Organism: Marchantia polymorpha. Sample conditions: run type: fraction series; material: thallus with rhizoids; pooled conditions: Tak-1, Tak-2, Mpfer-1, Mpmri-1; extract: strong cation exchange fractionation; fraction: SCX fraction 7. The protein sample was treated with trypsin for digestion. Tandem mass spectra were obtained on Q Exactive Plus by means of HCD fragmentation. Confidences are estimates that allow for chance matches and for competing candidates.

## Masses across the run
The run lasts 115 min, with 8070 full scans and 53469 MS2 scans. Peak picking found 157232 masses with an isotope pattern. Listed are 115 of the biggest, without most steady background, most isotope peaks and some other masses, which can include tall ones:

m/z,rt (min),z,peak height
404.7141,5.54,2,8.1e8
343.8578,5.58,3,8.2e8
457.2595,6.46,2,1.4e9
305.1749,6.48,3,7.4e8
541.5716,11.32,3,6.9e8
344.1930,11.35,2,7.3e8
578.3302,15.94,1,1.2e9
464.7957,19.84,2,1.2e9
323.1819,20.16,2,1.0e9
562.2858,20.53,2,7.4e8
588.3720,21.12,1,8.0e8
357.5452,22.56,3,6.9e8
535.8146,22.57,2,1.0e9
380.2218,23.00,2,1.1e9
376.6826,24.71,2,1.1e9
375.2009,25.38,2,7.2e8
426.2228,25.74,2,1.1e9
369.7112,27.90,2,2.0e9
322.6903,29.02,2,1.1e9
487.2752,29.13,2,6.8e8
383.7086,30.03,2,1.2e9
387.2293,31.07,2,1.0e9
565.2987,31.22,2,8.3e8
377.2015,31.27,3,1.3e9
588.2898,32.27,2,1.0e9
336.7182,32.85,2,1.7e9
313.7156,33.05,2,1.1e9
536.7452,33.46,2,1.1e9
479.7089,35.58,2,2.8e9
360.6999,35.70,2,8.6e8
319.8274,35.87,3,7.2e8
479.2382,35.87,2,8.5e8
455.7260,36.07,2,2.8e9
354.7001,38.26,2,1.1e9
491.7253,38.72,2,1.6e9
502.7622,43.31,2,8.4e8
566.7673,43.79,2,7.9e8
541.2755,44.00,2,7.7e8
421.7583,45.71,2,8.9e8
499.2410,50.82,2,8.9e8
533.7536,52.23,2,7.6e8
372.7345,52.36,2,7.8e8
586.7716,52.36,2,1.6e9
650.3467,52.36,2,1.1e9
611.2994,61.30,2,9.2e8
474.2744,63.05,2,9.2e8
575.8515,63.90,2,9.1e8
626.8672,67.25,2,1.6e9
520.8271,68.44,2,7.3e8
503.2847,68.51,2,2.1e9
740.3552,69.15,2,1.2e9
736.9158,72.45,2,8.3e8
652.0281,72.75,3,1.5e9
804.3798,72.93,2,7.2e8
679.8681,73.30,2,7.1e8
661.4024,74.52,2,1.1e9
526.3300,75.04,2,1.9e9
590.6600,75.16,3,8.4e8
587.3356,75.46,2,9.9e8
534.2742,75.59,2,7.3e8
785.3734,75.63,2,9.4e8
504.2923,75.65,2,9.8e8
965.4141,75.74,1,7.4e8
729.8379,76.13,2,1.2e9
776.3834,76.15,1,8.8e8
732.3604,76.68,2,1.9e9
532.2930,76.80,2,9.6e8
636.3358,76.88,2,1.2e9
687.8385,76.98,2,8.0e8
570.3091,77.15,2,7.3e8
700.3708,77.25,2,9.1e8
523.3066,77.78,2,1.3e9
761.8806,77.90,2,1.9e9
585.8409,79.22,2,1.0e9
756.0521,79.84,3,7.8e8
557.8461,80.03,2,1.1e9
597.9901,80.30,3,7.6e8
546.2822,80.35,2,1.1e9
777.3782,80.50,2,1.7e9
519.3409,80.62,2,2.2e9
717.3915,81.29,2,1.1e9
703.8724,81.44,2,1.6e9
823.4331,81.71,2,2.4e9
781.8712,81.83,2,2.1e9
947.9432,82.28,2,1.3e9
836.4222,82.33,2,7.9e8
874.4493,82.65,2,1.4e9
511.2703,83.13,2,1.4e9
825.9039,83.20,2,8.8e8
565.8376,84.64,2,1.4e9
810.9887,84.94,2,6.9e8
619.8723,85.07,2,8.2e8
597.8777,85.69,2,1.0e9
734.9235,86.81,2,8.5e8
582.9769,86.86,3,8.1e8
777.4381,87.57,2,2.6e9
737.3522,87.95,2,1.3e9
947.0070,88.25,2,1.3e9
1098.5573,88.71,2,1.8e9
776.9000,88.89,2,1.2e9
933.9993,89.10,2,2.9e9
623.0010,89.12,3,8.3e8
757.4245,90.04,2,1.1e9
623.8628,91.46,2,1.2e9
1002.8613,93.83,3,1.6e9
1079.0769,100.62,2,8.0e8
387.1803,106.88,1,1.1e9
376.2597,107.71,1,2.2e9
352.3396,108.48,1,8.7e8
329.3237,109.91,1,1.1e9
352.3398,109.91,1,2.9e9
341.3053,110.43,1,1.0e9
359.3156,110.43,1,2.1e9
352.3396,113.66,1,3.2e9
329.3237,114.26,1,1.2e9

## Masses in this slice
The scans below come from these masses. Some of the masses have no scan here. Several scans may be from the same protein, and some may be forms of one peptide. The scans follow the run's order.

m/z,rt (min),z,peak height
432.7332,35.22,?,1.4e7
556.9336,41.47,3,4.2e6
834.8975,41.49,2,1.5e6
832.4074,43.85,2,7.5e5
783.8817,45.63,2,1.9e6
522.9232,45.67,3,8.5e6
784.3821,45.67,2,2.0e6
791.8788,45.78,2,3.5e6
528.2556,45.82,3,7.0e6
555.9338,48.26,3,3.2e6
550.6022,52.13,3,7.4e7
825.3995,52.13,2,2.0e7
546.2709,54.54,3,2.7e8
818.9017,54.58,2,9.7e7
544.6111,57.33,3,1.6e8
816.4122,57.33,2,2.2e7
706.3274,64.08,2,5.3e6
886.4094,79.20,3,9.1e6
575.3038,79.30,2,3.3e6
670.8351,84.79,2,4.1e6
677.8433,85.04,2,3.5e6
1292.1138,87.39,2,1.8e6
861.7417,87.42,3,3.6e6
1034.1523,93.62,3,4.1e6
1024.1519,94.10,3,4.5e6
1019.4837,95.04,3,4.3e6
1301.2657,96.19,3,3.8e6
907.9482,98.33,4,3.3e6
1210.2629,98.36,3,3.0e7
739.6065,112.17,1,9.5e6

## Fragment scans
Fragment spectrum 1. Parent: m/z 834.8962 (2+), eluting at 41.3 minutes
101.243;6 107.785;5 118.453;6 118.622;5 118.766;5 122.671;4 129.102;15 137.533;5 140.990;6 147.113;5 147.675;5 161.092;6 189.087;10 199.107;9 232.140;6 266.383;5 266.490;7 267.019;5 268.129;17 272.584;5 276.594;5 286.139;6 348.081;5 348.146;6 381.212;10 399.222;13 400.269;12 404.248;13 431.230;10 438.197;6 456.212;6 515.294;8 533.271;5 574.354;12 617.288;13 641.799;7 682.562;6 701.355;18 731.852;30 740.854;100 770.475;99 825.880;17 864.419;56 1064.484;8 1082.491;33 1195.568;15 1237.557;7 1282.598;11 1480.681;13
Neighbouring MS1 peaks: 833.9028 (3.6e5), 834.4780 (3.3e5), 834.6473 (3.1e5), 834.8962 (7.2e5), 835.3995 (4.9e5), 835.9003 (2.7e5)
Fragment matches: 147.113 = y_1+ | 400.269 = y_3+ | 515.294 = y_4+ | 701.355 = y_6+ | 864.419 = y_7+ | 1082.491 = y_8+ | 1195.568 = y_9+ | 1282.598 = y_10+ | 641.799 = y_10++ | 1480.681 = y_12+ | 740.854 = y_12++ | 189.087 = b_2+ | 286.139 = b_3+ | 129.102 = y_1-H2O+ | 1064.484 = y_8-H2O+ | 731.852 = y_12-H2O++ | 268.129 = b_3-H2O+ | 456.212 = b_5-H2O+ | 161.092 = a_2+ | 825.880 = parent-H2O++ | 199.107 = internal TP | 399.222 = internal PTSI | 617.288 = internal PTSIW[+31.9898]
Peptide: STPTSIW[+31.9898]YGEDRPK
Est. probability: 90%
Not ruled out: n/a

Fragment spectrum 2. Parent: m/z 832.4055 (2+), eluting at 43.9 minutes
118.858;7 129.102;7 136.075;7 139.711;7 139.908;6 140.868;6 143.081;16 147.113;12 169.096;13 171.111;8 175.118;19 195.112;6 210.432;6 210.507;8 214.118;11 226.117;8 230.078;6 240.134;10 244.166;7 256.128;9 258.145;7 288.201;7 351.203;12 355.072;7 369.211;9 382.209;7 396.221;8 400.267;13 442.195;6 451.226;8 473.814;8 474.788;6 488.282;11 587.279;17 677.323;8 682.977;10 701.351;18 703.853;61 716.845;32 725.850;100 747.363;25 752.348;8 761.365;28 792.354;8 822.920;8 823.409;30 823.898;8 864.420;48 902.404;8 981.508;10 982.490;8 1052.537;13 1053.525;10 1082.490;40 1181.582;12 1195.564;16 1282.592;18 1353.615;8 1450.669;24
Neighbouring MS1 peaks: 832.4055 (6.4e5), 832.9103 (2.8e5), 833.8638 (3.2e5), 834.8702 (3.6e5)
Fragment matches: 147.113 = y_1+ | 244.166 = y_2+ | 400.267 = y_3+ | 701.351 = y_6+ | 864.420 = y_7+ | 1082.490 = y_8+ | 1195.564 = y_9+ | 1282.592 = y_10+ | 677.323 = y_11++ | 1450.669 = y_12+ | 725.850 = y_12++ | 761.365 = y_13++ | 143.081 = b_2+ | 214.118 = b_3+ | 382.209 = b_5+ | 129.102 = y_1-H2O+ | 716.845 = y_12-H2O++ | 451.226 = b_6-H2O+ | 823.409 = parent-H2O++ | 823.898 = parent-NH3++ | 169.096 = internal AP | 240.134 = internal AAP | 256.128 = internal PAS | 369.211 = internal PASI | 587.279 = internal PASIW[+31.9898] | 136.075 = imm(Y)
Peptide: AAAPASIW[+31.9898]YGEDRPK
Est. probability: 90%
Not ruled out: n/a

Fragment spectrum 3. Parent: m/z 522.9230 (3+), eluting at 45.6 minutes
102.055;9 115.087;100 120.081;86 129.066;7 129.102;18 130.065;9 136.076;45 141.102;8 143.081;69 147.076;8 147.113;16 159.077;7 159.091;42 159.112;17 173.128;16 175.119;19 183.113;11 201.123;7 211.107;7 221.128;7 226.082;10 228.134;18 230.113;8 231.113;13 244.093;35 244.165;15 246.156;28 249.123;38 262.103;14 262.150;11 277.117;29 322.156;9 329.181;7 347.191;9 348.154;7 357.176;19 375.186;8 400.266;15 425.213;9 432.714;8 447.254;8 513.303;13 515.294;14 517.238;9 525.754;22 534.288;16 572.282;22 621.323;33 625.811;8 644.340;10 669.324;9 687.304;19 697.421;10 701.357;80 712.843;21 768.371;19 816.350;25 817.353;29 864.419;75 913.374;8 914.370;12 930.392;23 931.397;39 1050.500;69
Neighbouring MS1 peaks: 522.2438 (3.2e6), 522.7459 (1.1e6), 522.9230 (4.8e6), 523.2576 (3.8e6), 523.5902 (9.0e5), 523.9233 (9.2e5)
Fragment matches: 147.113 = y_1+ | 244.165 = y_2+ | 400.266 = y_3+ | 515.294 = y_4+ | 644.340 = y_5+ | 701.357 = y_6+ | 864.419 = y_7+ | 432.714 = y_7++ | 1050.500 = y_8+ | 525.754 = y_8++ | 625.811 = y_10++ | 669.324 = y_11++ | 712.843 = y_12++ | 143.081 = b_2+ | 230.113 = b_3+ | 129.102 = y_1-H2O+ | 115.087 = a_2+ | 159.077 = internal AS | 173.128 = internal SI-CO | 183.113 = internal SI-H2O | 201.123 = internal SI | 244.093 = internal SSS-H2O | 262.103 = internal SSS | 375.186 = internal SSSI | 102.055 = imm(E) | 136.076 = imm(Y) | 159.091 = imm(W)
Peptide: AASSSIWYGEDRPK
Est. probability: 99%
Not ruled out: n/a

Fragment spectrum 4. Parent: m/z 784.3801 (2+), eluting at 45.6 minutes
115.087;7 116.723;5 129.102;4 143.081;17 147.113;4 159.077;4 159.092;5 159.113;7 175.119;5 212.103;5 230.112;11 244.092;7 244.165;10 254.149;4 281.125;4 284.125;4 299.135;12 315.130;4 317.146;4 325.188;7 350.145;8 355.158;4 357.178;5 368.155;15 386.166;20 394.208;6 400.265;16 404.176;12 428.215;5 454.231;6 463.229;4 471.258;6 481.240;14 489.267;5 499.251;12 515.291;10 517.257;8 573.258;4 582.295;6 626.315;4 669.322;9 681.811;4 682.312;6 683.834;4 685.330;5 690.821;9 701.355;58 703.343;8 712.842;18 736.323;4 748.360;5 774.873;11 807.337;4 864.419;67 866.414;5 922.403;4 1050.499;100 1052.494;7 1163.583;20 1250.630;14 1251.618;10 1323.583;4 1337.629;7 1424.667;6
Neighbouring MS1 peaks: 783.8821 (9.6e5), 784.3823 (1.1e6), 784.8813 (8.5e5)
Fragment matches: 147.113 = y_1+ | 244.165 = y_2+ | 400.265 = y_3+ | 515.291 = y_4+ | 701.355 = y_6+ | 864.419 = y_7+ | 1050.499 = y_8+ | 1163.583 = y_9+ | 582.295 = y_9++ | 1250.630 = y_10+ | 1337.629 = y_11+ | 669.322 = y_11++ | 1424.667 = y_12+ | 712.842 = y_12++ | 748.360 = y_13++ | 143.081 = b_2+ | 230.112 = b_3+ | 317.146 = b_4+ | 404.176 = b_5+ | 517.257 = b_6+ | 703.343 = b_7+ | 866.414 = b_8+ | 1323.583 = b_12+ | 129.102 = y_1-H2O+ | 626.315 = y_5-H2O+ | 212.103 = b_3-H2O+ | 299.135 = b_4-H2O+ | 386.166 = b_5-H2O+ | 499.251 = b_6-H2O+ | 685.330 = b_7-H2O+ | 115.087 = a_2+ | 489.267 = a_6+ | 774.873 = parent-H2O++ | 159.077 = internal AS | 463.229 = internal IWY | 159.092 = imm(W)
Peptide: AASSSIWYGEDRPK selected as M+1
Est. probability: 99%
Not ruled out: n/a

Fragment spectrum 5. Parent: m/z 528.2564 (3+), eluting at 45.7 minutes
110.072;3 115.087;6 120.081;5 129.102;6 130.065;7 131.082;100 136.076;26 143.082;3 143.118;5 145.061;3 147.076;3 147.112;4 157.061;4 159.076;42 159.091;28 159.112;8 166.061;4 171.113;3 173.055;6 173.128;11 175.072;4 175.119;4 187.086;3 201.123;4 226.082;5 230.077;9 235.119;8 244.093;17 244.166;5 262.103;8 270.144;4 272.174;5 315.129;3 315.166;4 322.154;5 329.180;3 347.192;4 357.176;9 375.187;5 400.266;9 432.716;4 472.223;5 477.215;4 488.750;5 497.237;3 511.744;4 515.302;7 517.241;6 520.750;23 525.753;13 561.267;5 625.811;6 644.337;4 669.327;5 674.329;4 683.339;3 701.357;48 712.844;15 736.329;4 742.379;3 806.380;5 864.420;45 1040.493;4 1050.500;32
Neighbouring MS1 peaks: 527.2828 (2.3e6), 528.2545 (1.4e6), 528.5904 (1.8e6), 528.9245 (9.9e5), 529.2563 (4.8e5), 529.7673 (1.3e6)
Fragment matches: 147.112 = y_1+ | 244.166 = y_2+ | 400.266 = y_3+ | 644.337 = y_5+ | 701.357 = y_6+ | 864.420 = y_7+ | 432.716 = y_7++ | 1050.500 = y_8+ | 525.753 = y_8++ | 625.811 = y_10++ | 669.327 = y_11++ | 712.844 = y_12++ | 159.076 = b_2+ | 129.102 = y_1-H2O+ | 517.241 = y_8-NH3++ | 315.129 = b_4-H2O+ | 131.082 = a_2+ | 147.076 = internal SS-CO | 157.061 = internal SS-H2O | 173.128 = internal SI-CO | 175.072 = internal SS | 201.123 = internal SI | 244.093 = internal SSS-H2O | 262.103 = internal SSS | 375.187 = internal SSSI | 136.076 = imm(Y) | 159.091 = imm(W)
Peptide: SASSSIWYGEDRPK
Est. probability: 99%
Not ruled out: n/a

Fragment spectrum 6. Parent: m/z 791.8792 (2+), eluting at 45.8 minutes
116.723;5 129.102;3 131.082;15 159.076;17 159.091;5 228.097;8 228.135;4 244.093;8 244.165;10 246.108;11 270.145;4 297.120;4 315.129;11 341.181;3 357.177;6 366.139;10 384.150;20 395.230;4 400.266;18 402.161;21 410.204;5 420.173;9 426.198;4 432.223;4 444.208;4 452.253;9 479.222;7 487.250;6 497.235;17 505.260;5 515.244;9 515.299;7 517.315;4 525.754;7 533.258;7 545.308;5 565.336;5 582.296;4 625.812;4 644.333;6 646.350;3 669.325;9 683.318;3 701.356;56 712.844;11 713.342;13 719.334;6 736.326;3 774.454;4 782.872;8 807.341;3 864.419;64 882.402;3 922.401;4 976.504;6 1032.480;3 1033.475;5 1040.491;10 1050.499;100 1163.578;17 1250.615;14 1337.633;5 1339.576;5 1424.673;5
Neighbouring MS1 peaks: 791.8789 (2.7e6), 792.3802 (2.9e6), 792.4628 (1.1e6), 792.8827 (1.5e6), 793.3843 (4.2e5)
Same neutral mass as scan 5, in a different charge state and at about the same time. The peaks in common include scan 5's y_5+, y_6+, y_7+, y_8+, y_8++, y_10++, y_11++ and y_12++.
Fragment matches: 244.165 = y_2+ | 400.266 = y_3+ | 515.299 = y_4+ | 644.333 = y_5+ | 701.356 = y_6+ | 864.419 = y_7+ | 1050.499 = y_8+ | 525.754 = y_8++ | 1163.578 = y_9+ | 582.296 = y_9++ | 1250.615 = y_10+ | 625.812 = y_10++ | 669.325 = y_11++ | 1424.673 = y_12+ | 712.844 = y_12++ | 159.076 = b_2+ | 246.108 = b_3+ | 420.173 = b_5+ | 533.258 = b_6+ | 719.334 = b_7+ | 882.402 = b_8+ | 129.102 = y_1-H2O+ | 1032.480 = y_8-H2O+ | 1033.475 = y_8-NH3+ | 228.097 = b_3-H2O+ | 315.129 = b_4-H2O+ | 402.161 = b_5-H2O+ | 515.244 = b_6-H2O+ | 131.082 = a_2+ | 505.260 = a_6+ | 782.872 = parent-H2O++ | 159.091 = imm(W) | 713.342 = y_12++ M+1
Peptide: SASSSIWYGEDRPK
Est. probability: 99%
Not ruled out: n/a

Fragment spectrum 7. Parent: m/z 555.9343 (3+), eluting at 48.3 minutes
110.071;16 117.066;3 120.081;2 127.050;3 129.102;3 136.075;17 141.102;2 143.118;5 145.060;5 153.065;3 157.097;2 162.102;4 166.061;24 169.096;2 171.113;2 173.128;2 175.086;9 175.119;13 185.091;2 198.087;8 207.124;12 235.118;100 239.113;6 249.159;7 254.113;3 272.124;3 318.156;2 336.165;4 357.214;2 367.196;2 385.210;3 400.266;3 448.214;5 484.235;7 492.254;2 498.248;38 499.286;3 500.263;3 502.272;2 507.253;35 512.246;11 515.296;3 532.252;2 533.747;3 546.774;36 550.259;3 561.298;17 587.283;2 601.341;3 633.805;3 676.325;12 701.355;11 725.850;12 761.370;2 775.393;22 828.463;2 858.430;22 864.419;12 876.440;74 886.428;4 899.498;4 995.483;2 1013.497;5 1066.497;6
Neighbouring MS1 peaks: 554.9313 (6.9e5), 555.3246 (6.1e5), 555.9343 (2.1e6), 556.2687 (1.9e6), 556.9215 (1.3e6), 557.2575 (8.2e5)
Fragment matches: 400.266 = y_3+ | 515.296 = y_4+ | 701.355 = y_6+ | 864.419 = y_7+ | 1066.497 = y_8+ | 533.747 = y_8++ | 633.805 = y_10++ | 725.850 = y_12++ | 484.235 = y_12+++ | 761.370 = y_13++ | 145.060 = b_2+ | 129.102 = y_1-H2O+ | 127.050 = b_2-H2O+ | 198.087 = b_3-H2O+ | 117.066 = a_2+ | 550.259 = parent-NH3+++ | 136.075 = imm(Y)
Peptide: GSAPSSIW[+15.9949]YGEDRPK
Est. probability: 40%
Not ruled out: n/a

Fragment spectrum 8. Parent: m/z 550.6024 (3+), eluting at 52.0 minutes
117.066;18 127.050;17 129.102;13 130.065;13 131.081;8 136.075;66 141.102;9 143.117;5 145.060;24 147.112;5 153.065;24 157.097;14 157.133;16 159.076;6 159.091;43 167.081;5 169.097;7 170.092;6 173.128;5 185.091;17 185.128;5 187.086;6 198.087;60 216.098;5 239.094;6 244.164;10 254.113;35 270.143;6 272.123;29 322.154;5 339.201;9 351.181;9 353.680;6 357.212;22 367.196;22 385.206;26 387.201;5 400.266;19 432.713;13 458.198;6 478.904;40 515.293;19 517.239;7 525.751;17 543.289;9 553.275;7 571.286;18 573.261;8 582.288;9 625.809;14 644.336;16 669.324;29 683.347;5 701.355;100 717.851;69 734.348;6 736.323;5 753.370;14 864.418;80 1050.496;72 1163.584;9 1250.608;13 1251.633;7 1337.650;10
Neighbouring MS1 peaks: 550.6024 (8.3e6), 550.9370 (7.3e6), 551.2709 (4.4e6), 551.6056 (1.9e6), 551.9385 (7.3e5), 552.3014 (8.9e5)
Fragment matches: 147.112 = y_1+ | 244.164 = y_2+ | 400.266 = y_3+ | 515.293 = y_4+ | 644.336 = y_5+ | 701.355 = y_6+ | 351.181 = y_6++ | 864.418 = y_7+ | 432.713 = y_7++ | 1050.496 = y_8+ | 525.751 = y_8++ | 1163.584 = y_9+ | 582.288 = y_9++ | 1250.608 = y_10+ | 625.809 = y_10++ | 1337.650 = y_11+ | 669.324 = y_11++ | 717.851 = y_12++ | 478.904 = y_12+++ | 753.370 = y_13++ | 145.060 = b_2+ | 216.098 = b_3+ | 129.102 = y_1-H2O+ | 683.347 = y_6-H2O+ | 517.239 = y_8-NH3++ | 127.050 = b_2-H2O+ | 198.087 = b_3-H2O+ | 117.066 = a_2+ | 131.081 = internal SA-CO | 141.102 = internal AP-CO | 157.097 = internal PS-CO | 159.076 = internal SA | 167.081 = internal PS-H2O | 169.097 = internal AP | 185.091 = internal PS | 254.113 = internal PSS-H2O | 272.123 = internal PSS | 385.206 = internal PSSI | 387.201 = internal SIW | 458.198 = internal GEDR | 571.286 = internal PSSIW | 734.348 = internal PSSIWY | 136.075 = imm(Y) | 159.091 = imm(W)
Peptide: GSAPSSIWYGEDRPK
Est. probability: 99%
Not ruled out: n/a

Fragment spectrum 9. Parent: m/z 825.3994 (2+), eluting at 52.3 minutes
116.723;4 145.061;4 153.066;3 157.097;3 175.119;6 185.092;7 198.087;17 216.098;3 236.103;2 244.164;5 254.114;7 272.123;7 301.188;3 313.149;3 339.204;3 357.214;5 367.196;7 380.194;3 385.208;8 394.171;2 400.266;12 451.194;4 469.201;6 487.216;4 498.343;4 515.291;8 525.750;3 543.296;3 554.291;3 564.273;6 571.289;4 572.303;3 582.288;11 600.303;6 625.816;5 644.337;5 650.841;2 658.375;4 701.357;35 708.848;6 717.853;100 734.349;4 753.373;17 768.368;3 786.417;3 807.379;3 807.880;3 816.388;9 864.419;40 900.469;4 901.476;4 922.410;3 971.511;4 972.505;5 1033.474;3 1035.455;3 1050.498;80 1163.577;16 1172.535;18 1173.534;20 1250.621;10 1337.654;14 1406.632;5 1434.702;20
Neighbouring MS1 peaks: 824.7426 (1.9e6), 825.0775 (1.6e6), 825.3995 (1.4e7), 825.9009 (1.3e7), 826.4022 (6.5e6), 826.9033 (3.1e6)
Same neutral mass as scan 8, at another charge and at about the same time. Shared peaks include scan 8's y_8++, y_9+, y_9++, y_10+, y_10++, y_11+, y_12++ and y_13++.
Fragment matches: 244.164 = y_2+ | 400.266 = y_3+ | 515.291 = y_4+ | 644.337 = y_5+ | 701.357 = y_6+ | 864.419 = y_7+ | 1050.498 = y_8+ | 525.750 = y_8++ | 1163.577 = y_9+ | 582.288 = y_9++ | 1250.621 = y_10+ | 625.816 = y_10++ | 1337.654 = y_11+ | 1434.702 = y_12+ | 717.853 = y_12++ | 753.373 = y_13++ | 145.061 = b_2+ | 216.098 = b_3+ | 313.149 = b_4+ | 487.216 = b_6+ | 600.303 = b_7+ | 1406.632 = b_13+ | 1033.474 = y_8-NH3+ | 708.848 = y_12-H2O++ | 198.087 = b_3-H2O+ | 469.201 = b_6-H2O+ | 768.368 = b_8-H2O+ | 572.303 = a_7+ | 816.388 = parent-H2O++ | 157.097 = internal PS-CO | 185.092 = internal PS | 254.114 = internal PSS-H2O | 272.123 = internal PSS | 385.208 = internal PSSI | 571.289 = internal PSSIW | 734.349 = internal PSSIWY
Peptide: GSAPSSIWYGEDRPK
Est. probability: 99%
Not ruled out: n/a

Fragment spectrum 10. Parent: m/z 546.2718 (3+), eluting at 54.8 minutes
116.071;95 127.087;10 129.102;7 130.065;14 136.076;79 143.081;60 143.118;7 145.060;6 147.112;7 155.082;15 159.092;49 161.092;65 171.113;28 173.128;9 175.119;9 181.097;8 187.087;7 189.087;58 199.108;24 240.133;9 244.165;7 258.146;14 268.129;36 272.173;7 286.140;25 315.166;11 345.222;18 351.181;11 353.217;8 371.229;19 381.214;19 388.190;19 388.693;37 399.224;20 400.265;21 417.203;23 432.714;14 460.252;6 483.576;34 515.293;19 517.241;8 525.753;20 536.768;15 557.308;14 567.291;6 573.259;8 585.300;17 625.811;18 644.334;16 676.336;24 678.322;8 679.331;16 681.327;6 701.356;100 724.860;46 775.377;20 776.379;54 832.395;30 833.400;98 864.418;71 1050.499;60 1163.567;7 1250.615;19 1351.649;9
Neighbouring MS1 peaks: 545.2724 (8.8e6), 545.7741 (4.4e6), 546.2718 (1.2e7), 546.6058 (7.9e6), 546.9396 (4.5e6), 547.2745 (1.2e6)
Compared with scan 1, this peptide measures about 31.98 Da lighter. The peaks in common include scan 1's b_2+, b_3+, y_1+, y_3+, y_4+, y_6+ and y_7+. Moved by the same mass, divided by the ion's charge: that scan's y_8+ to 1050.499, y_10+ to 1250.615, y_10++ to 625.811, y_12++ to 724.860.
Fragment matches: 147.112 = y_1+ | 244.165 = y_2+ | 400.265 = y_3+ | 515.293 = y_4+ | 644.334 = y_5+ | 701.356 = y_6+ | 351.181 = y_6++ | 864.418 = y_7+ | 432.714 = y_7++ | 1050.499 = y_8+ | 525.753 = y_8++ | 1250.615 = y_10+ | 625.811 = y_10++ | 676.336 = y_11++ | 724.860 = y_12++ | 483.576 = y_12+++ | 189.087 = b_2+ | 286.140 = b_3+ | 129.102 = y_1-H2O+ | 517.241 = y_8-NH3++ | 268.129 = b_3-H2O+ | 161.092 = a_2+ | 171.113 = internal TP-CO | 181.097 = internal TP-H2O | 199.108 = internal TP | 399.224 = internal PTSI | 585.300 = internal PTSIW | 136.076 = imm(Y) | 159.092 = imm(W)
Peptide: STPTSIWYGEDRPK
Est. probability: 99%
Not ruled out: n/a
Further peaks fit a co-eluting peptide: SGIGPMSDGLR/2 at m/z 545.27, with 145.060 = b_2+ | 175.119 = y_1+ | 258.146 = b_3+ | 315.166 = b_4+ | 345.222 = y_3+ | 460.252 = y_4+ | 678.322 = y_6+ | 775.377 = y_7+ | 832.395 = y_8+

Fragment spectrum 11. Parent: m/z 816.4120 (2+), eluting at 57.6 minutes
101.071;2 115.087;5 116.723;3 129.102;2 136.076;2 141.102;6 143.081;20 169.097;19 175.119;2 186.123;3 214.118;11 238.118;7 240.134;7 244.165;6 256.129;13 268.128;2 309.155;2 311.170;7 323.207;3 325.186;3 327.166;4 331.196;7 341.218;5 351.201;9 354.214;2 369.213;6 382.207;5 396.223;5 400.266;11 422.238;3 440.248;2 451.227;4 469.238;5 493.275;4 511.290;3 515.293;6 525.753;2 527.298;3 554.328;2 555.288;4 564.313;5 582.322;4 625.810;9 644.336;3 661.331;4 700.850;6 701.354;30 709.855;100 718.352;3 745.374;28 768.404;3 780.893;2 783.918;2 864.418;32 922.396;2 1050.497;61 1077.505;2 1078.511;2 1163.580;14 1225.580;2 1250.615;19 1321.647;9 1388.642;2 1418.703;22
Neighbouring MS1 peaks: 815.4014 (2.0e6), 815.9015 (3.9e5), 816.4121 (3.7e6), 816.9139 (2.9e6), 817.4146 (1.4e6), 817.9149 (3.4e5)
Against scan 2, this peptide measures about 31.99 Da lighter. Recurring here: scan 2's b_2+, b_3+, b_5+, y_2+, y_3+, y_6+ and y_7+. Moved by the same mass, divided by the ion's charge: that scan's y_8+ to 1050.497, y_9+ to 1163.580, y_10+ to 1250.615, y_11++ to 661.331, y_12+ to 1418.703.
Fragment matches: 244.165 = y_2+ | 400.266 = y_3+ | 515.293 = y_4+ | 644.336 = y_5+ | 701.354 = y_6+ | 864.418 = y_7+ | 1050.497 = y_8+ | 525.753 = y_8++ | 1163.580 = y_9+ | 1250.615 = y_10+ | 625.810 = y_10++ | 1321.647 = y_11+ | 661.331 = y_11++ | 1418.703 = y_12+ | 709.855 = y_12++ | 745.374 = y_13++ | 780.893 = y_14++ | 143.081 = b_2+ | 214.118 = b_3+ | 311.170 = b_4+ | 382.207 = b_5+ | 469.238 = b_6+ | 582.322 = b_7+ | 768.404 = b_8+ | 129.102 = y_1-H2O+ | 700.850 = y_12-H2O++ | 451.227 = b_6-H2O+ | 564.313 = b_7-H2O+ | 115.087 = a_2+ | 186.123 = a_3+ | 354.214 = a_5+ | 554.328 = a_7+ | 141.102 = internal AP-CO | 169.097 = internal AP | 238.118 = internal PAS-H2O | 240.134 = internal AAP | 256.129 = internal PAS | 327.166 = internal APAS | 369.213 = internal PASI | 555.288 = internal PASIW | 718.352 = internal PASIWY | 136.076 = imm(Y)
Peptide: AAAPASIWYGEDRPK
Est. probability: 99%
Not ruled out: n/a

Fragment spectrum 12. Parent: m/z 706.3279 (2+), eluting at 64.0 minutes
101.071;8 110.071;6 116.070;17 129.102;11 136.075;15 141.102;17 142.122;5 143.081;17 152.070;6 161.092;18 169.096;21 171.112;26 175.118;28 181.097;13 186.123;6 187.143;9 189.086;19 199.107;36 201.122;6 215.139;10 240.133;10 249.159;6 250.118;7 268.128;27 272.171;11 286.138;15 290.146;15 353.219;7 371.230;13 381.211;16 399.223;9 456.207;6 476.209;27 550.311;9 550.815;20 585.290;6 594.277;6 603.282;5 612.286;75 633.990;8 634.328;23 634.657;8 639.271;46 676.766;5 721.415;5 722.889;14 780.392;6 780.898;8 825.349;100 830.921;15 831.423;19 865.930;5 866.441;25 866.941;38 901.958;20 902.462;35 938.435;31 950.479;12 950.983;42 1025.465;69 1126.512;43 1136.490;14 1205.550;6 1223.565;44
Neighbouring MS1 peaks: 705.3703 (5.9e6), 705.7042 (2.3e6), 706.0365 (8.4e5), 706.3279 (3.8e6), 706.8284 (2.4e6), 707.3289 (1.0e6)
Relative to scan 10, the neutral mass is about 225.15 Da lighter. Shared peaks include scan 10's b_2+ and b_3+. Shifted by that mass: that scan's y_3+ to 175.118 (y_1+ here), y_4+ to 290.146 (y_2+ here), y_6+ to 476.209 (y_4+ here), y_7+ to 639.271 (y_5+ here), y_8+ to 825.349 (y_6+ here).
Fragment matches: 175.118 = y_1+ | 290.146 = y_2+ | 476.209 = y_4+ | 639.271 = y_5+ | 825.349 = y_6+ | 938.435 = y_7+ | 1025.465 = y_8+ | 1126.512 = y_9+ | 1223.565 = y_10+ | 612.286 = y_10++ | 189.086 = b_2+ | 286.138 = b_3+ | 1205.550 = y_10-H2O+ | 603.282 = y_10-H2O++ | 268.128 = b_3-H2O+ | 456.207 = b_5-H2O+ | 161.092 = a_2+ | 171.112 = internal TP-CO | 181.097 = internal TP-H2O | 199.107 = internal TP | 201.122 = internal SI | 399.223 = internal PTSI | 136.075 = imm(Y)
Peptide: STPTSIWYGEDR
Est. probability: 99%
Not ruled out: n/a

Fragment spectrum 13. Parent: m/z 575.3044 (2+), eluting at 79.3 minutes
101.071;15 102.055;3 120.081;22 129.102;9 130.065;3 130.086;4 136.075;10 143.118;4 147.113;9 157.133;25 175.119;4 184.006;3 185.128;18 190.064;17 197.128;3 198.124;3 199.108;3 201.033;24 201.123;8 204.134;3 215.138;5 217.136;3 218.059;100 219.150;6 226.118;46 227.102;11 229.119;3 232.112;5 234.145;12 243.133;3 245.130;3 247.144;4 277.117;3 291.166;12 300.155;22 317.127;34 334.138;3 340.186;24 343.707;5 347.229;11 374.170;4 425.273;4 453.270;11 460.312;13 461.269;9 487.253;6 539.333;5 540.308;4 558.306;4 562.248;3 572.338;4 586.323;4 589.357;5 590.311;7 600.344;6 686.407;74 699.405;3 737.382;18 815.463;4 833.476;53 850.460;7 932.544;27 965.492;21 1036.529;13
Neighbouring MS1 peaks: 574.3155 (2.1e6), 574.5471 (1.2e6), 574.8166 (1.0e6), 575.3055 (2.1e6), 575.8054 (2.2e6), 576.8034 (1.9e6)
Fragment matches: 147.113 = y_1+ | 234.145 = y_2+ | 347.229 = y_3+ | 460.312 = y_4+ | 589.357 = y_5+ | 686.407 = y_6+ | 343.707 = y_6++ | 833.476 = y_7+ | 932.544 = y_8+ | 218.059 = b_2+ | 317.127 = b_3+ | 129.102 = y_1-H2O+ | 130.086 = y_1-NH3+ | 815.463 = y_7-H2O+ | 190.064 = a_2+ | 199.108 = internal PE-CO | 201.123 = internal LS | 215.138 = internal EL-CO | 219.150 = internal VF-CO | 227.102 = internal PE | 243.133 = internal EL | 245.130 = internal FP | 247.144 = internal VF | 340.186 = internal PEL | 374.170 = internal FPE | 453.270 = internal PELL | 487.253 = internal FPEL | 102.055 = imm(E) | 120.081 = imm(F)
Peptide: GC[+57.0215]VFPELLSK
Est. probability: 99%
Not ruled out: n/a

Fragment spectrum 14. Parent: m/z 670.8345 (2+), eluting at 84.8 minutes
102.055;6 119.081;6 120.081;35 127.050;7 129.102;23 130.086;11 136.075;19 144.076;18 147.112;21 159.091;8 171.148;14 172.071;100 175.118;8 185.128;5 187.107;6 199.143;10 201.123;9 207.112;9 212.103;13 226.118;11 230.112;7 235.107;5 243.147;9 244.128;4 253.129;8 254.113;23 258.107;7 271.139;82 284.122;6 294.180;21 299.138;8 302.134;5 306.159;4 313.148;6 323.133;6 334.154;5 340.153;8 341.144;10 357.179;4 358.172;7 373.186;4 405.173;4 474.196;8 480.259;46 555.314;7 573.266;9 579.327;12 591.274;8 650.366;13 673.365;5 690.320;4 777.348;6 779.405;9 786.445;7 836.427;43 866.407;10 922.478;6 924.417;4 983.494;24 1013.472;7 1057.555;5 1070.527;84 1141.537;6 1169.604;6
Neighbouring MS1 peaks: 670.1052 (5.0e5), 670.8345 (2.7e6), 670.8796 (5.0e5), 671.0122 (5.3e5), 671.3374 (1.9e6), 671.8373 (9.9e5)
Fragment matches: 147.112 = y_1+ | 294.180 = y_2+ | 480.259 = y_3+ | 579.327 = y_4+ | 650.366 = y_5+ | 779.405 = y_6+ | 836.427 = y_7+ | 983.494 = y_8+ | 1070.527 = y_9+ | 1169.604 = y_10+ | 172.071 = b_2+ | 271.139 = b_3+ | 358.172 = b_4+ | 129.102 = y_1-H2O+ | 130.086 = y_1-NH3+ | 253.129 = b_3-H2O+ | 254.113 = b_3-NH3+ | 341.144 = b_4-NH3+ | 144.076 = a_2+ | 243.147 = a_3+ | 187.107 = internal VS | 207.112 = internal SF-CO | 226.118 = internal GVS-H2O | 235.107 = internal SF | 244.128 = internal GVS | 258.107 = internal GEA | 306.159 = internal WF-CO | 334.154 = internal WF | 405.173 = internal FGEA | 102.055 = imm(E) | 120.081 = imm(F) | 159.091 = imm(W)
Peptide: NGVSFGEAVWFK
Est. probability: 99%
Not ruled out: n/a
Further peaks fit a co-eluting peptide: LAVDGVLAAVGAER/2 at m/z 670.88, with 175.118 = y_1+ | 185.128 = b_2+ | 555.314 = b_6+ | 673.365 = y_7+ | 786.445 = y_8+ | 1057.555 = y_11+

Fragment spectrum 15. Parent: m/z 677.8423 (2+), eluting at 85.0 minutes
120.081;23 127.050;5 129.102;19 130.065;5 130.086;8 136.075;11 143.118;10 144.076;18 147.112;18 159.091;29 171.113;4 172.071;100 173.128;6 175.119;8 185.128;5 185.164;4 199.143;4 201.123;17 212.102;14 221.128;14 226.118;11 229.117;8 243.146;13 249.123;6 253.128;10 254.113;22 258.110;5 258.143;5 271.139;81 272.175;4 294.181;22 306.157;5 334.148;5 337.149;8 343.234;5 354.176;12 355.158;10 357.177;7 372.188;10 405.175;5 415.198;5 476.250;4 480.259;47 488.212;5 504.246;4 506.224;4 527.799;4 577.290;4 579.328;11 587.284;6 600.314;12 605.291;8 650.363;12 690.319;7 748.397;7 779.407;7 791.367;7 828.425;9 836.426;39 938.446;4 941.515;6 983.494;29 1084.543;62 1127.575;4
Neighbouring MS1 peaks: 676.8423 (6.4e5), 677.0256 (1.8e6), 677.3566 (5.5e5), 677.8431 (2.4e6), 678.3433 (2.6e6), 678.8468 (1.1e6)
Fragment matches: 147.112 = y_1+ | 294.181 = y_2+ | 480.259 = y_3+ | 579.328 = y_4+ | 650.363 = y_5+ | 779.407 = y_6+ | 836.426 = y_7+ | 983.494 = y_8+ | 1084.543 = y_9+ | 172.071 = b_2+ | 271.139 = b_3+ | 372.188 = b_4+ | 129.102 = y_1-H2O+ | 130.086 = y_1-NH3+ | 253.128 = b_3-H2O+ | 254.113 = b_3-NH3+ | 354.176 = b_4-H2O+ | 355.158 = b_4-NH3+ | 144.076 = a_2+ | 243.146 = a_3+ | 143.118 = internal AV-CO | 171.113 = internal AV | 173.128 = internal VT-CO | 201.123 = internal VT | 221.128 = internal TF-CO | 249.123 = internal TF | 258.110 = internal GEA | 258.143 = internal GVT | 357.177 = internal GEAV | 405.175 = internal FGEA | 120.081 = imm(F) | 159.091 = imm(W)
Peptide: NGVTFGEAVWFK
Est. probability: 99%
Not ruled out: n/a

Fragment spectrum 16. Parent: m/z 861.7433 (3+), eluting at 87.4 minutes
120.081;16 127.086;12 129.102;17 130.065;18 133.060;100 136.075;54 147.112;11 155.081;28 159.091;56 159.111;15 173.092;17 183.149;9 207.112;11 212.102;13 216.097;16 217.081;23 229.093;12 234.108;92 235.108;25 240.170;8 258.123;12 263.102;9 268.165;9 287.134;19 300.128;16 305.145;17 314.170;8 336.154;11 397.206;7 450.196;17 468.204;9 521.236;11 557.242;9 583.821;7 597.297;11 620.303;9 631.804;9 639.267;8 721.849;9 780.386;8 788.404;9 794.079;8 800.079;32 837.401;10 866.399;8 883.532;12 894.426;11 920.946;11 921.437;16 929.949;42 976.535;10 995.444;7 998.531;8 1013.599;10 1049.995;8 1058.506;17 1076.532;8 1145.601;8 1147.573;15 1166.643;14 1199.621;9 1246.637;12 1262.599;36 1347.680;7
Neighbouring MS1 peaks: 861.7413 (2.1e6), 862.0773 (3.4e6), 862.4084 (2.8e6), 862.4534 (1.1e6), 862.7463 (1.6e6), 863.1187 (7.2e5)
Fragment matches: 133.060 = y_1+ | 234.108 = y_2+ | 305.145 = y_3+ | 468.204 = y_4+ | 155.081 = b_2+ | 268.165 = b_3+ | 397.206 = b_4+ | 1076.532 = b_10+ | 1147.573 = b_11+ | 1262.599 = b_12+ | 631.804 = b_12++ | 780.386 = b_15++ | 837.401 = b_16++ | 894.426 = b_17++ | 929.949 = b_18++ | 1058.506 = b_20++ | 216.097 = y_2-H2O+ | 217.081 = y_2-NH3+ | 287.134 = y_3-H2O+ | 450.196 = y_4-H2O+ | 521.236 = y_5-H2O+ | 721.849 = b_14-H2O++ | 920.946 = b_18-H2O++ | 921.437 = b_18-NH3++ | 1049.995 = b_20-NH3++ | 127.086 = a_2+ | 240.170 = a_3+ | 173.092 = internal AT | 207.112 = internal AY-CO | 229.093 = internal NN | 235.108 = internal AY | 258.123 = internal AW | 300.128 = internal NNA | 336.154 = internal YAT | 597.297 = internal PTVNNA | 136.075 = imm(Y) | 159.091 = imm(W)
Peptide: GPIENLSDHLADPTVNNAWAYATN
Est. probability: 99%
Not ruled out: n/a

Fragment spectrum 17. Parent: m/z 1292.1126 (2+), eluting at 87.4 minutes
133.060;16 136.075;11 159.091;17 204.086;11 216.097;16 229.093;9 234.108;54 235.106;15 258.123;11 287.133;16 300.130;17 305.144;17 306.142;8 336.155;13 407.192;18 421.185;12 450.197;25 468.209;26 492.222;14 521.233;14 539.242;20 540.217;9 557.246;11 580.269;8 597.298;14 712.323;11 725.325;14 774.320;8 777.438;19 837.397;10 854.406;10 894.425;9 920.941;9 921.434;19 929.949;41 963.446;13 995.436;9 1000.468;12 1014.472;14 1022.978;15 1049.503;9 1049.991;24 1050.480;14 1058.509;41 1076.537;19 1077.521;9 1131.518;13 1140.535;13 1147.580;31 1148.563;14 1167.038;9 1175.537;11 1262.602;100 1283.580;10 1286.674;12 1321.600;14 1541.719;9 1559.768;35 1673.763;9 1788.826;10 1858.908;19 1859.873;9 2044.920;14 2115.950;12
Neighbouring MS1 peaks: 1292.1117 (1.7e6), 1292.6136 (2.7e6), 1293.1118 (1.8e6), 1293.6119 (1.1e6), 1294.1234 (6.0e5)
Same neutral mass as scan 16, at another charge and at about the same time. The peaks in common include scan 16's b_16++, b_17++, b_18++, b_20++, y_1+, y_2+, y_3+ and y_4+.
Fragment matches: 133.060 = y_1+ | 234.108 = y_2+ | 305.144 = y_3+ | 468.209 = y_4+ | 539.242 = y_5+ | 725.325 = y_6+ | 1321.600 = y_12+ | 963.446 = b_9+ | 1076.537 = b_10+ | 1147.580 = b_11+ | 1262.602 = b_12+ | 1559.768 = b_15+ | 837.397 = b_16++ | 894.425 = b_17++ | 1858.908 = b_18+ | 929.949 = b_18++ | 1022.978 = b_19++ | 1058.509 = b_20++ | 1175.537 = b_22++ | 216.097 = y_2-H2O+ | 287.133 = y_3-H2O+ | 450.197 = y_4-H2O+ | 521.233 = y_5-H2O+ | 920.941 = b_18-H2O++ | 921.434 = b_18-NH3++ | 1014.472 = b_19-NH3++ | 1049.503 = b_20-H2O++ | 1049.991 = b_20-NH3++ | 1131.518 = b_21-NH3++ | 1167.038 = b_22-NH3++ | 1283.580 = parent-NH3++ | 229.093 = internal NN | 235.106 = internal AY | 258.123 = internal AW | 300.130 = internal NNA | 306.142 = internal AYA | 336.155 = internal YAT | 407.192 = internal AYAT | 421.185 = internal WAY | 492.222 = internal AWAY | 597.298 = internal PTVNNA | 136.075 = imm(Y) | 159.091 = imm(W)
Peptide: GPIENLSDHLADPTVNNAWAYATN
Est. probability: 98%
Not ruled out: n/a

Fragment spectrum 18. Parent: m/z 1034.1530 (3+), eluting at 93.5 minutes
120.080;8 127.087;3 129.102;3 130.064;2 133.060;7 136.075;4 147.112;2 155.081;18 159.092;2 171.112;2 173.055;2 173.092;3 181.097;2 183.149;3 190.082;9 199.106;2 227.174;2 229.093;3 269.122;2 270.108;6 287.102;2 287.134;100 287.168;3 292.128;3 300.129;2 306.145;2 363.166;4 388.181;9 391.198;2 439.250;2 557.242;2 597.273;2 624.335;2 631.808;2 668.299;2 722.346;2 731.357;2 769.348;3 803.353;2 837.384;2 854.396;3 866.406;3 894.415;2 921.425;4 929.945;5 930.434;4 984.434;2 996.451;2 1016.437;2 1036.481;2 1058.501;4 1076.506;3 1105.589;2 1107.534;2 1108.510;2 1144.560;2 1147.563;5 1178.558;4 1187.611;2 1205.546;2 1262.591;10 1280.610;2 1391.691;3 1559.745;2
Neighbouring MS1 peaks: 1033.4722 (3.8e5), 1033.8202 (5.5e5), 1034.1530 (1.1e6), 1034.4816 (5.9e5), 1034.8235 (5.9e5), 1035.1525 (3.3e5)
Fragment matches: 133.060 = y_1+ | 190.082 = y_2+ | 287.134 = y_3+ | 388.181 = y_4+ | 984.434 = y_9+ | 155.081 = b_2+ | 624.335 = b_6+ | 1147.563 = b_11+ | 1262.591 = b_12+ | 631.808 = b_12++ | 1559.745 = b_15+ | 894.415 = b_17++ | 929.945 = b_18++ | 1058.501 = b_20++ | 173.055 = y_2-NH3+ | 269.122 = y_3-H2O+ | 270.108 = y_3-NH3+ | 803.353 = y_8-H2O+ | 722.346 = b_14-NH3++ | 921.425 = b_18-NH3++ | 127.087 = a_2+ | 171.112 = internal PT-CO | 173.092 = internal AT | 181.097 = internal PT-H2O | 199.106 = internal PT | 229.093 = internal NN | 300.129 = internal NNA | 306.145 = internal AYA | 363.166 = internal TNF | 120.080 = imm(F) | 136.075 = imm(Y) | 159.092 = imm(W)
Peptide: GPIENLSDHLADPTVNNAWAYATNFTPGN selected as M+1
Est. probability: 90%
Not ruled out: n/a

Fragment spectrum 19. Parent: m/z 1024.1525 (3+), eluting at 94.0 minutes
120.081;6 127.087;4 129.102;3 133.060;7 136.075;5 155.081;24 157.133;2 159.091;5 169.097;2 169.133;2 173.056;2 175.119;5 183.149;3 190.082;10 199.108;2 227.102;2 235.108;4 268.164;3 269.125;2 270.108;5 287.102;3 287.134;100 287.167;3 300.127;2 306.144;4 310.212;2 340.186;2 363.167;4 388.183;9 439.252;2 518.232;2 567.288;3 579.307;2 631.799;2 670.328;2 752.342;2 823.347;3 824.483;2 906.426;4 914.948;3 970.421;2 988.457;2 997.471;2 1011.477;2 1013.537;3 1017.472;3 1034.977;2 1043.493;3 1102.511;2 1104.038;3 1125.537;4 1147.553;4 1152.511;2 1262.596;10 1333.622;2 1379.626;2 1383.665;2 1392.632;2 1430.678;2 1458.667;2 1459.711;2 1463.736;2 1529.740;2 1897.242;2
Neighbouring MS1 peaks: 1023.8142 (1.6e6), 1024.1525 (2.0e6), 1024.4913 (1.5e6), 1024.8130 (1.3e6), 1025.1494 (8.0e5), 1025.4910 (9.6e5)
Fragment matches: 133.060 = y_1+ | 190.082 = y_2+ | 287.134 = y_3+ | 388.183 = y_4+ | 155.081 = b_2+ | 268.164 = b_3+ | 1147.553 = b_11+ | 1262.596 = b_12+ | 631.799 = b_12++ | 1430.678 = b_14+ | 1529.740 = b_15+ | 914.948 = b_18++ | 1043.493 = b_20++ | 173.056 = y_2-NH3+ | 269.125 = y_3-H2O+ | 270.108 = y_3-NH3+ | 518.232 = y_5-NH3+ | 1392.632 = y_26-H2O++ | 906.426 = b_18-NH3++ | 1034.977 = b_20-NH3++ | 1383.665 = b_26-NH3++ | 127.087 = a_2+ | 169.097 = internal PA | 199.108 = internal TP | 235.108 = internal AY | 300.127 = internal NNA | 306.144 = internal AYA | 340.186 = internal PIE | 363.167 = internal TNF | 567.288 = internal PAVNNA | 120.081 = imm(F) | 136.075 = imm(Y) | 159.091 = imm(W)
Peptide: GPIENLSDHLADPAVNNAWAYATNFTPGN selected as M+1
Est. probability: 75%
Not ruled out: GPIENLSDHLADPVANNAWAYATNFTPGN selected as M+1 [10%]

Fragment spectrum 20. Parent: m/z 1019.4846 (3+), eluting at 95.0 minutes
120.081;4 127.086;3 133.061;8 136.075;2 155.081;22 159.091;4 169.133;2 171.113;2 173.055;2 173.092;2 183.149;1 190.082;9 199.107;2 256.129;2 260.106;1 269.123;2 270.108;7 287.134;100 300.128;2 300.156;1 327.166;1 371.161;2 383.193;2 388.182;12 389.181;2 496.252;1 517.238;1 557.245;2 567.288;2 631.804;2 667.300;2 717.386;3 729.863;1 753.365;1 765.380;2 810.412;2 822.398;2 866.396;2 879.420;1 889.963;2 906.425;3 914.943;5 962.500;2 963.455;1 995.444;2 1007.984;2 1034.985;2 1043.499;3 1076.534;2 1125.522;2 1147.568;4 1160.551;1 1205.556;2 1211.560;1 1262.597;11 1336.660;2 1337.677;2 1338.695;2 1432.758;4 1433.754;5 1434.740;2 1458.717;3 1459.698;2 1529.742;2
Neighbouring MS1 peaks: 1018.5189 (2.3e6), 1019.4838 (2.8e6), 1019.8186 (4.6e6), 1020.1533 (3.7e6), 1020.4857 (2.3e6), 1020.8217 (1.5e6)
Fragment matches: 133.061 = y_1+ | 190.082 = y_2+ | 287.134 = y_3+ | 388.182 = y_4+ | 155.081 = b_2+ | 963.455 = b_9+ | 1076.534 = b_10+ | 1147.568 = b_11+ | 1262.597 = b_12+ | 631.804 = b_12++ | 1458.717 = b_14+ | 729.863 = b_14++ | 1529.742 = b_15+ | 765.380 = b_15++ | 822.398 = b_16++ | 879.420 = b_17++ | 914.943 = b_18++ | 1007.984 = b_19++ | 1043.499 = b_20++ | 1160.551 = b_22++ | 173.055 = y_2-NH3+ | 269.123 = y_3-H2O+ | 270.108 = y_3-NH3+ | 517.238 = y_5-H2O+ | 906.425 = b_18-NH3++ | 1034.985 = b_20-NH3++ | 127.086 = a_2+ | 171.113 = internal VA | 173.092 = internal AT | 199.107 = internal TP | 256.129 = internal TPG | 300.128 = internal ANN | 300.156 = internal LAD | 383.193 = internal ADPV | 496.252 = internal PVANN | 567.288 = internal PVANNA | 120.081 = imm(F) | 136.075 = imm(Y) | 159.091 = imm(W)
Peptide: GPIENLSDHLADPVANNAWAYATTFTPGN
Est. probability: 99%
Not ruled out: n/a

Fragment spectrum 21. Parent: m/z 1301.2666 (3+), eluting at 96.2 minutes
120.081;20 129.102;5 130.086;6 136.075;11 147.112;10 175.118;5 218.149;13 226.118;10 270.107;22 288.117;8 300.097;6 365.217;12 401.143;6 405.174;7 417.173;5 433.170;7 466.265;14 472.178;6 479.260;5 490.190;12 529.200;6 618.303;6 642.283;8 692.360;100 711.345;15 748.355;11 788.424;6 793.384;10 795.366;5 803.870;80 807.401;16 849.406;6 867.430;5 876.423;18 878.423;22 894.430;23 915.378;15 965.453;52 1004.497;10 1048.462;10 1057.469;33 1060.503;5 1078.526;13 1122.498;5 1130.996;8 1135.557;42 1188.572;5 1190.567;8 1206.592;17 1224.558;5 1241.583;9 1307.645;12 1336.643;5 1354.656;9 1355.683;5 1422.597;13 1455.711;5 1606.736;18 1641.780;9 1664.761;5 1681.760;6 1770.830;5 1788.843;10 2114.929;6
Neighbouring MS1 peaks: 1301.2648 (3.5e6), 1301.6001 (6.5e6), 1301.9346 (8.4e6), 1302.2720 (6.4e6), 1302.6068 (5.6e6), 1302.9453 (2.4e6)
Fragment matches: 147.112 = y_1+ | 218.149 = y_2+ | 365.217 = y_3+ | 466.265 = y_4+ | 692.360 = y_6+ | 878.423 = y_8+ | 965.453 = y_9+ | 1135.557 = y_11+ | 1206.592 = y_12+ | 1307.645 = y_13+ | 1681.760 = y_16+ | 1057.469 = y_20++ | 1130.996 = y_21++ | 793.384 = b_8+ | 894.430 = b_9+ | 1078.526 = b_11+ | 1241.583 = b_12+ | 1354.656 = b_13+ | 1455.711 = b_14+ | 1641.780 = b_16+ | 1788.843 = b_17+ | 129.102 = y_1-H2O+ | 130.086 = y_1-NH3+ | 1188.572 = y_12-H2O+ | 1606.736 = y_15-H2O+ | 803.870 = y_15-H2O++ | 1048.462 = y_20-H2O++ | 1122.498 = y_21-NH3++ | 876.423 = b_9-H2O+ | 1060.503 = b_11-H2O+ | 1336.643 = b_13-H2O+ | 1770.830 = b_17-H2O+ | 270.107 = internal PGD | 288.117 = internal TGE | 417.173 = internal FPGD | 433.170 = internal PGDY | 490.190 = internal W[+15.9949]DTA | 120.081 = imm(F) | 136.075 = imm(Y)
Peptide: YLGPFSGATPSYLTGEFPGDYGW[+15.9949]DTAGLSADPETFAK
Est. probability: 65%
Not ruled out: YLGPFSGATPSYLTGEFP[+15.9949]GDYGWDTAGLSADPETFAK [5%]

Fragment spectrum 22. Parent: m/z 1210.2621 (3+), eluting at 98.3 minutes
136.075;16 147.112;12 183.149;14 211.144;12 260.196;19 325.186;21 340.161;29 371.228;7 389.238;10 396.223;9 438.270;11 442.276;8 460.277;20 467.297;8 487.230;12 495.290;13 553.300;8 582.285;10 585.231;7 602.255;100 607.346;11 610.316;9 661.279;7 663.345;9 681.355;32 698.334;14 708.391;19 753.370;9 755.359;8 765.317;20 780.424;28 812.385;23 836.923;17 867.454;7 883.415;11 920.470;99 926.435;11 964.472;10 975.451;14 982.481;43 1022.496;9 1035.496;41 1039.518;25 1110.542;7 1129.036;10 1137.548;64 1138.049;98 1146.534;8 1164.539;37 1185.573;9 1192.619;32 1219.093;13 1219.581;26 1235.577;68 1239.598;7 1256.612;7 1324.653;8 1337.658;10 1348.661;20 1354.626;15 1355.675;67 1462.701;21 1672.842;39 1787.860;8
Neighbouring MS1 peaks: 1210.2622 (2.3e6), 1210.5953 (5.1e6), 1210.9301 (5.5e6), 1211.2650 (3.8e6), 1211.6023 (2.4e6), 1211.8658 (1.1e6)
Fragment matches: 147.112 = y_1+ | 260.196 = y_2+ | 389.238 = y_3+ | 460.277 = y_4+ | 607.346 = y_5+ | 708.391 = y_6+ | 920.470 = y_8+ | 1035.496 = y_9+ | 1164.539 = y_10+ | 1235.577 = y_11+ | 1348.661 = y_12+ | 1462.701 = y_13+ | 1672.842 = y_15+ | 836.923 = y_15++ | 1787.860 = y_16+ | 1137.548 = y_21++ | 495.290 = b_6+ | 681.355 = b_8+ | 780.424 = b_9+ | 867.454 = b_10+ | 982.481 = b_11+ | 1192.619 = b_13+ | 1355.675 = b_14+ | 371.228 = y_3-H2O+ | 1146.534 = y_10-H2O+ | 1129.036 = y_21-NH3++ | 663.345 = b_8-H2O+ | 964.472 = b_11-H2O+ | 467.297 = a_6+ | 183.149 = internal PL-CO | 211.144 = internal PL | 325.186 = internal PLN | 340.161 = internal PGGQ | 438.270 = internal PLNL | 487.230 = internal PGGQF | 602.255 = internal PGGQFD | 661.279 = internal PDTFAE | 136.075 = imm(Y) | 1138.049 = y_21++ M+1
Peptide: VAGGPLGEVSDPIYPGGQFDPLNLAEDPDTFAELK
Est. probability: 99%
Not ruled out: n/a

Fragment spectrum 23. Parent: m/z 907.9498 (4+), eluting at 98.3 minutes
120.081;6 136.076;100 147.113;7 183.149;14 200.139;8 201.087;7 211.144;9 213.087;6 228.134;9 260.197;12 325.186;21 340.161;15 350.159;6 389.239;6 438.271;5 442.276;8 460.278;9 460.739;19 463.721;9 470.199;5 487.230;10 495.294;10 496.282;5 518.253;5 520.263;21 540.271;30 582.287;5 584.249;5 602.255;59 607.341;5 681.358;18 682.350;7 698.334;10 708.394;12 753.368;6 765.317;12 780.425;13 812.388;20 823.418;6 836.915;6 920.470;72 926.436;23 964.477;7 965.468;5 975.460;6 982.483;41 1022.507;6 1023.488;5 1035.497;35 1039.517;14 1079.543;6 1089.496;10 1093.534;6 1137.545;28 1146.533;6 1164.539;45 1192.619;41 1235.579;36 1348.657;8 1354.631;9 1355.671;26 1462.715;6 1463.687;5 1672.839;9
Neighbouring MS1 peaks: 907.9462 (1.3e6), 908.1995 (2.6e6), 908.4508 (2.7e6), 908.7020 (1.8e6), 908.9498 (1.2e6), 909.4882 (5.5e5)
Same neutral mass as scan 22, at another charge and at about the same time. The peaks in common include that scan's y_8+, y_9+, y_10+, y_11+, y_12+, y_13+, y_15+ and y_21++.
Fragment matches: 147.113 = y_1+ | 260.197 = y_2+ | 389.239 = y_3+ | 460.278 = y_4+ | 607.341 = y_5+ | 708.394 = y_6+ | 823.418 = y_7+ | 920.470 = y_8+ | 460.739 = y_8++ | 1035.497 = y_9+ | 518.253 = y_9++ | 1164.539 = y_10+ | 1235.579 = y_11+ | 1348.657 = y_12+ | 1462.715 = y_13+ | 1672.839 = y_15+ | 1137.545 = y_21++ | 228.134 = b_3+ | 495.294 = b_6+ | 681.358 = b_8+ | 780.425 = b_9+ | 982.483 = b_11+ | 1079.543 = b_12+ | 1192.619 = b_13+ | 1355.671 = b_14+ | 1146.533 = y_10-H2O+ | 1023.488 = y_18-NH3++ | 964.477 = b_11-H2O+ | 200.139 = a_3+ | 183.149 = internal PL-CO | 201.087 = internal AE | 211.144 = internal PL | 213.087 = internal DP | 325.186 = internal PLN | 340.161 = internal PGGQ | 438.271 = internal PLNL | 487.230 = internal PGGQF | 602.255 = internal PGGQFD | 120.081 = imm(F) | 136.076 = imm(Y)
Peptide: VAGGPLGEVSDPIYPGGQFDPLNLAEDPDTFAELK
Est. probability: 99%
Not ruled out: n/a

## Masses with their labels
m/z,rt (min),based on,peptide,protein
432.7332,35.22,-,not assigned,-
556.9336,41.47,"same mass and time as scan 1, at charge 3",STPTSIW[+31.9898]YGEDRPK,"Chlorophyll a-b binding protein, chloroplastic (A0A176WAT8)"
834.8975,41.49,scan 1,STPTSIW[+31.9898]YGEDRPK,"Chlorophyll a-b binding protein, chloroplastic (A0A176WAT8)"
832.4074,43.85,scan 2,AAAPASIW[+31.9898]YGEDRPK,"a variant or close relative of Chlorophyll a-b binding protein, chloroplastic (A0A176WAT8)"
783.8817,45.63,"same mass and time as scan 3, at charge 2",AASSSIWYGEDRPK,"a variant or close relative of Chlorophyll a-b binding protein, chloroplastic (A0A176WAT8)"
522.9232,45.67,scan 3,AASSSIWYGEDRPK,"a variant or close relative of Chlorophyll a-b binding protein, chloroplastic (A0A176WAT8)"
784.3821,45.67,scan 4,AASSSIWYGEDRPK selected as M+1,"a variant or close relative of Chlorophyll a-b binding protein, chloroplastic (A0A176WAT8)"
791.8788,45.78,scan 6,SASSSIWYGEDRPK,"a variant or close relative of Chlorophyll a-b binding protein, chloroplastic (A0A176WAT8)"
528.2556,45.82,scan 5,SASSSIWYGEDRPK,"a variant or close relative of Chlorophyll a-b binding protein, chloroplastic (A0A176WAT8)"
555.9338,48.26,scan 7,GSAPSSIW[+15.9949]YGEDRPK (only a guess),"a variant or close relative of Chlorophyll a-b binding protein, chloroplastic (A0A176WAT8), if the peptide is right"
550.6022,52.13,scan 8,GSAPSSIWYGEDRPK,"a variant or close relative of Chlorophyll a-b binding protein, chloroplastic (A0A176WAT8)"
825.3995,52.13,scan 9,GSAPSSIWYGEDRPK,"a variant or close relative of Chlorophyll a-b binding protein, chloroplastic (A0A176WAT8)"
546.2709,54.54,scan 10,STPTSIWYGEDRPK,"Chlorophyll a-b binding protein, chloroplastic (A0A176WAT8)"
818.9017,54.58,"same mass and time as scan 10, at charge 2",STPTSIWYGEDRPK,"Chlorophyll a-b binding protein, chloroplastic (A0A176WAT8)"
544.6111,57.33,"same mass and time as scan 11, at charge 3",AAAPASIWYGEDRPK,"a variant or close relative of Chlorophyll a-b binding protein, chloroplastic (A0A176WAT8)"
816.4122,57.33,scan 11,AAAPASIWYGEDRPK,"a variant or close relative of Chlorophyll a-b binding protein, chloroplastic (A0A176WAT8)"
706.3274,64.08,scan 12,STPTSIWYGEDR,"Chlorophyll a-b binding protein, chloroplastic (A0A176WAT8)"
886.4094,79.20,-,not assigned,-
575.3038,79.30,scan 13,GC[+57.0215]VFPELLSK,"Chlorophyll a-b binding protein, chloroplastic (A0A176WAT8)"
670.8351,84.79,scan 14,NGVSFGEAVWFK,"a variant or close relative of Chlorophyll a-b binding protein, chloroplastic (A0A176WAT8)"
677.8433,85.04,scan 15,NGVTFGEAVWFK,"Chlorophyll a-b binding protein, chloroplastic (A0A176WAT8)"
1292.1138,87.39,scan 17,GPIENLSDHLADPTVNNAWAYATN,"a variant or close relative of Chlorophyll a-b binding protein, chloroplastic (A0A176WAT8)"
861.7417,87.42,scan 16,GPIENLSDHLADPTVNNAWAYATN,"a variant or close relative of Chlorophyll a-b binding protein, chloroplastic (A0A176WAT8)"
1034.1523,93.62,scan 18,GPIENLSDHLADPTVNNAWAYATNFTPGN selected as M+1,"a variant or close relative of Chlorophyll a-b binding protein, chloroplastic (A0A176WAT8)"
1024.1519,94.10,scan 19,GPIENLSDHLADPAVNNAWAYATNFTPGN selected as M+1 (uncertain),"a variant or close relative of Chlorophyll a-b binding protein, chloroplastic (A0A176WAT8), if the peptide is right"
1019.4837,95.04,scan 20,GPIENLSDHLADPVANNAWAYATTFTPGN,"a variant or close relative of Chlorophyll a-b binding protein, chloroplastic (A0A176WAT8)"
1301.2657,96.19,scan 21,YLGPFSGATPSYLTGEFPGDYGW[+15.9949]DTAGLSADPETFAK (uncertain),"Chlorophyll a-b binding protein, chloroplastic (A0A176WAT8), if the peptide is right"
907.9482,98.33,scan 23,VAGGPLGEVSDPIYPGGQFDPLNLAEDPDTFAELK,"a variant or close relative of Chlorophyll a-b binding protein, chloroplastic (A0A176WAT8)"
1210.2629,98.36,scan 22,VAGGPLGEVSDPIYPGGQFDPLNLAEDPDTFAELK,"a variant or close relative of Chlorophyll a-b binding protein, chloroplastic (A0A176WAT8)"
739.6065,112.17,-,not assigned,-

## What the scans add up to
- Scans 1, 2, 3, 4, 5, 6, 8, 9, 10, 11, 12, 13, 14, 15, 16, 17, 18, 20, 22 and 23: 13 peptides of Chlorophyll a-b binding protein, chloroplastic (AXG93_1527s1090, A0A176WAT8) or of its close relatives. Scans 7, 19 and 21 may belong here too.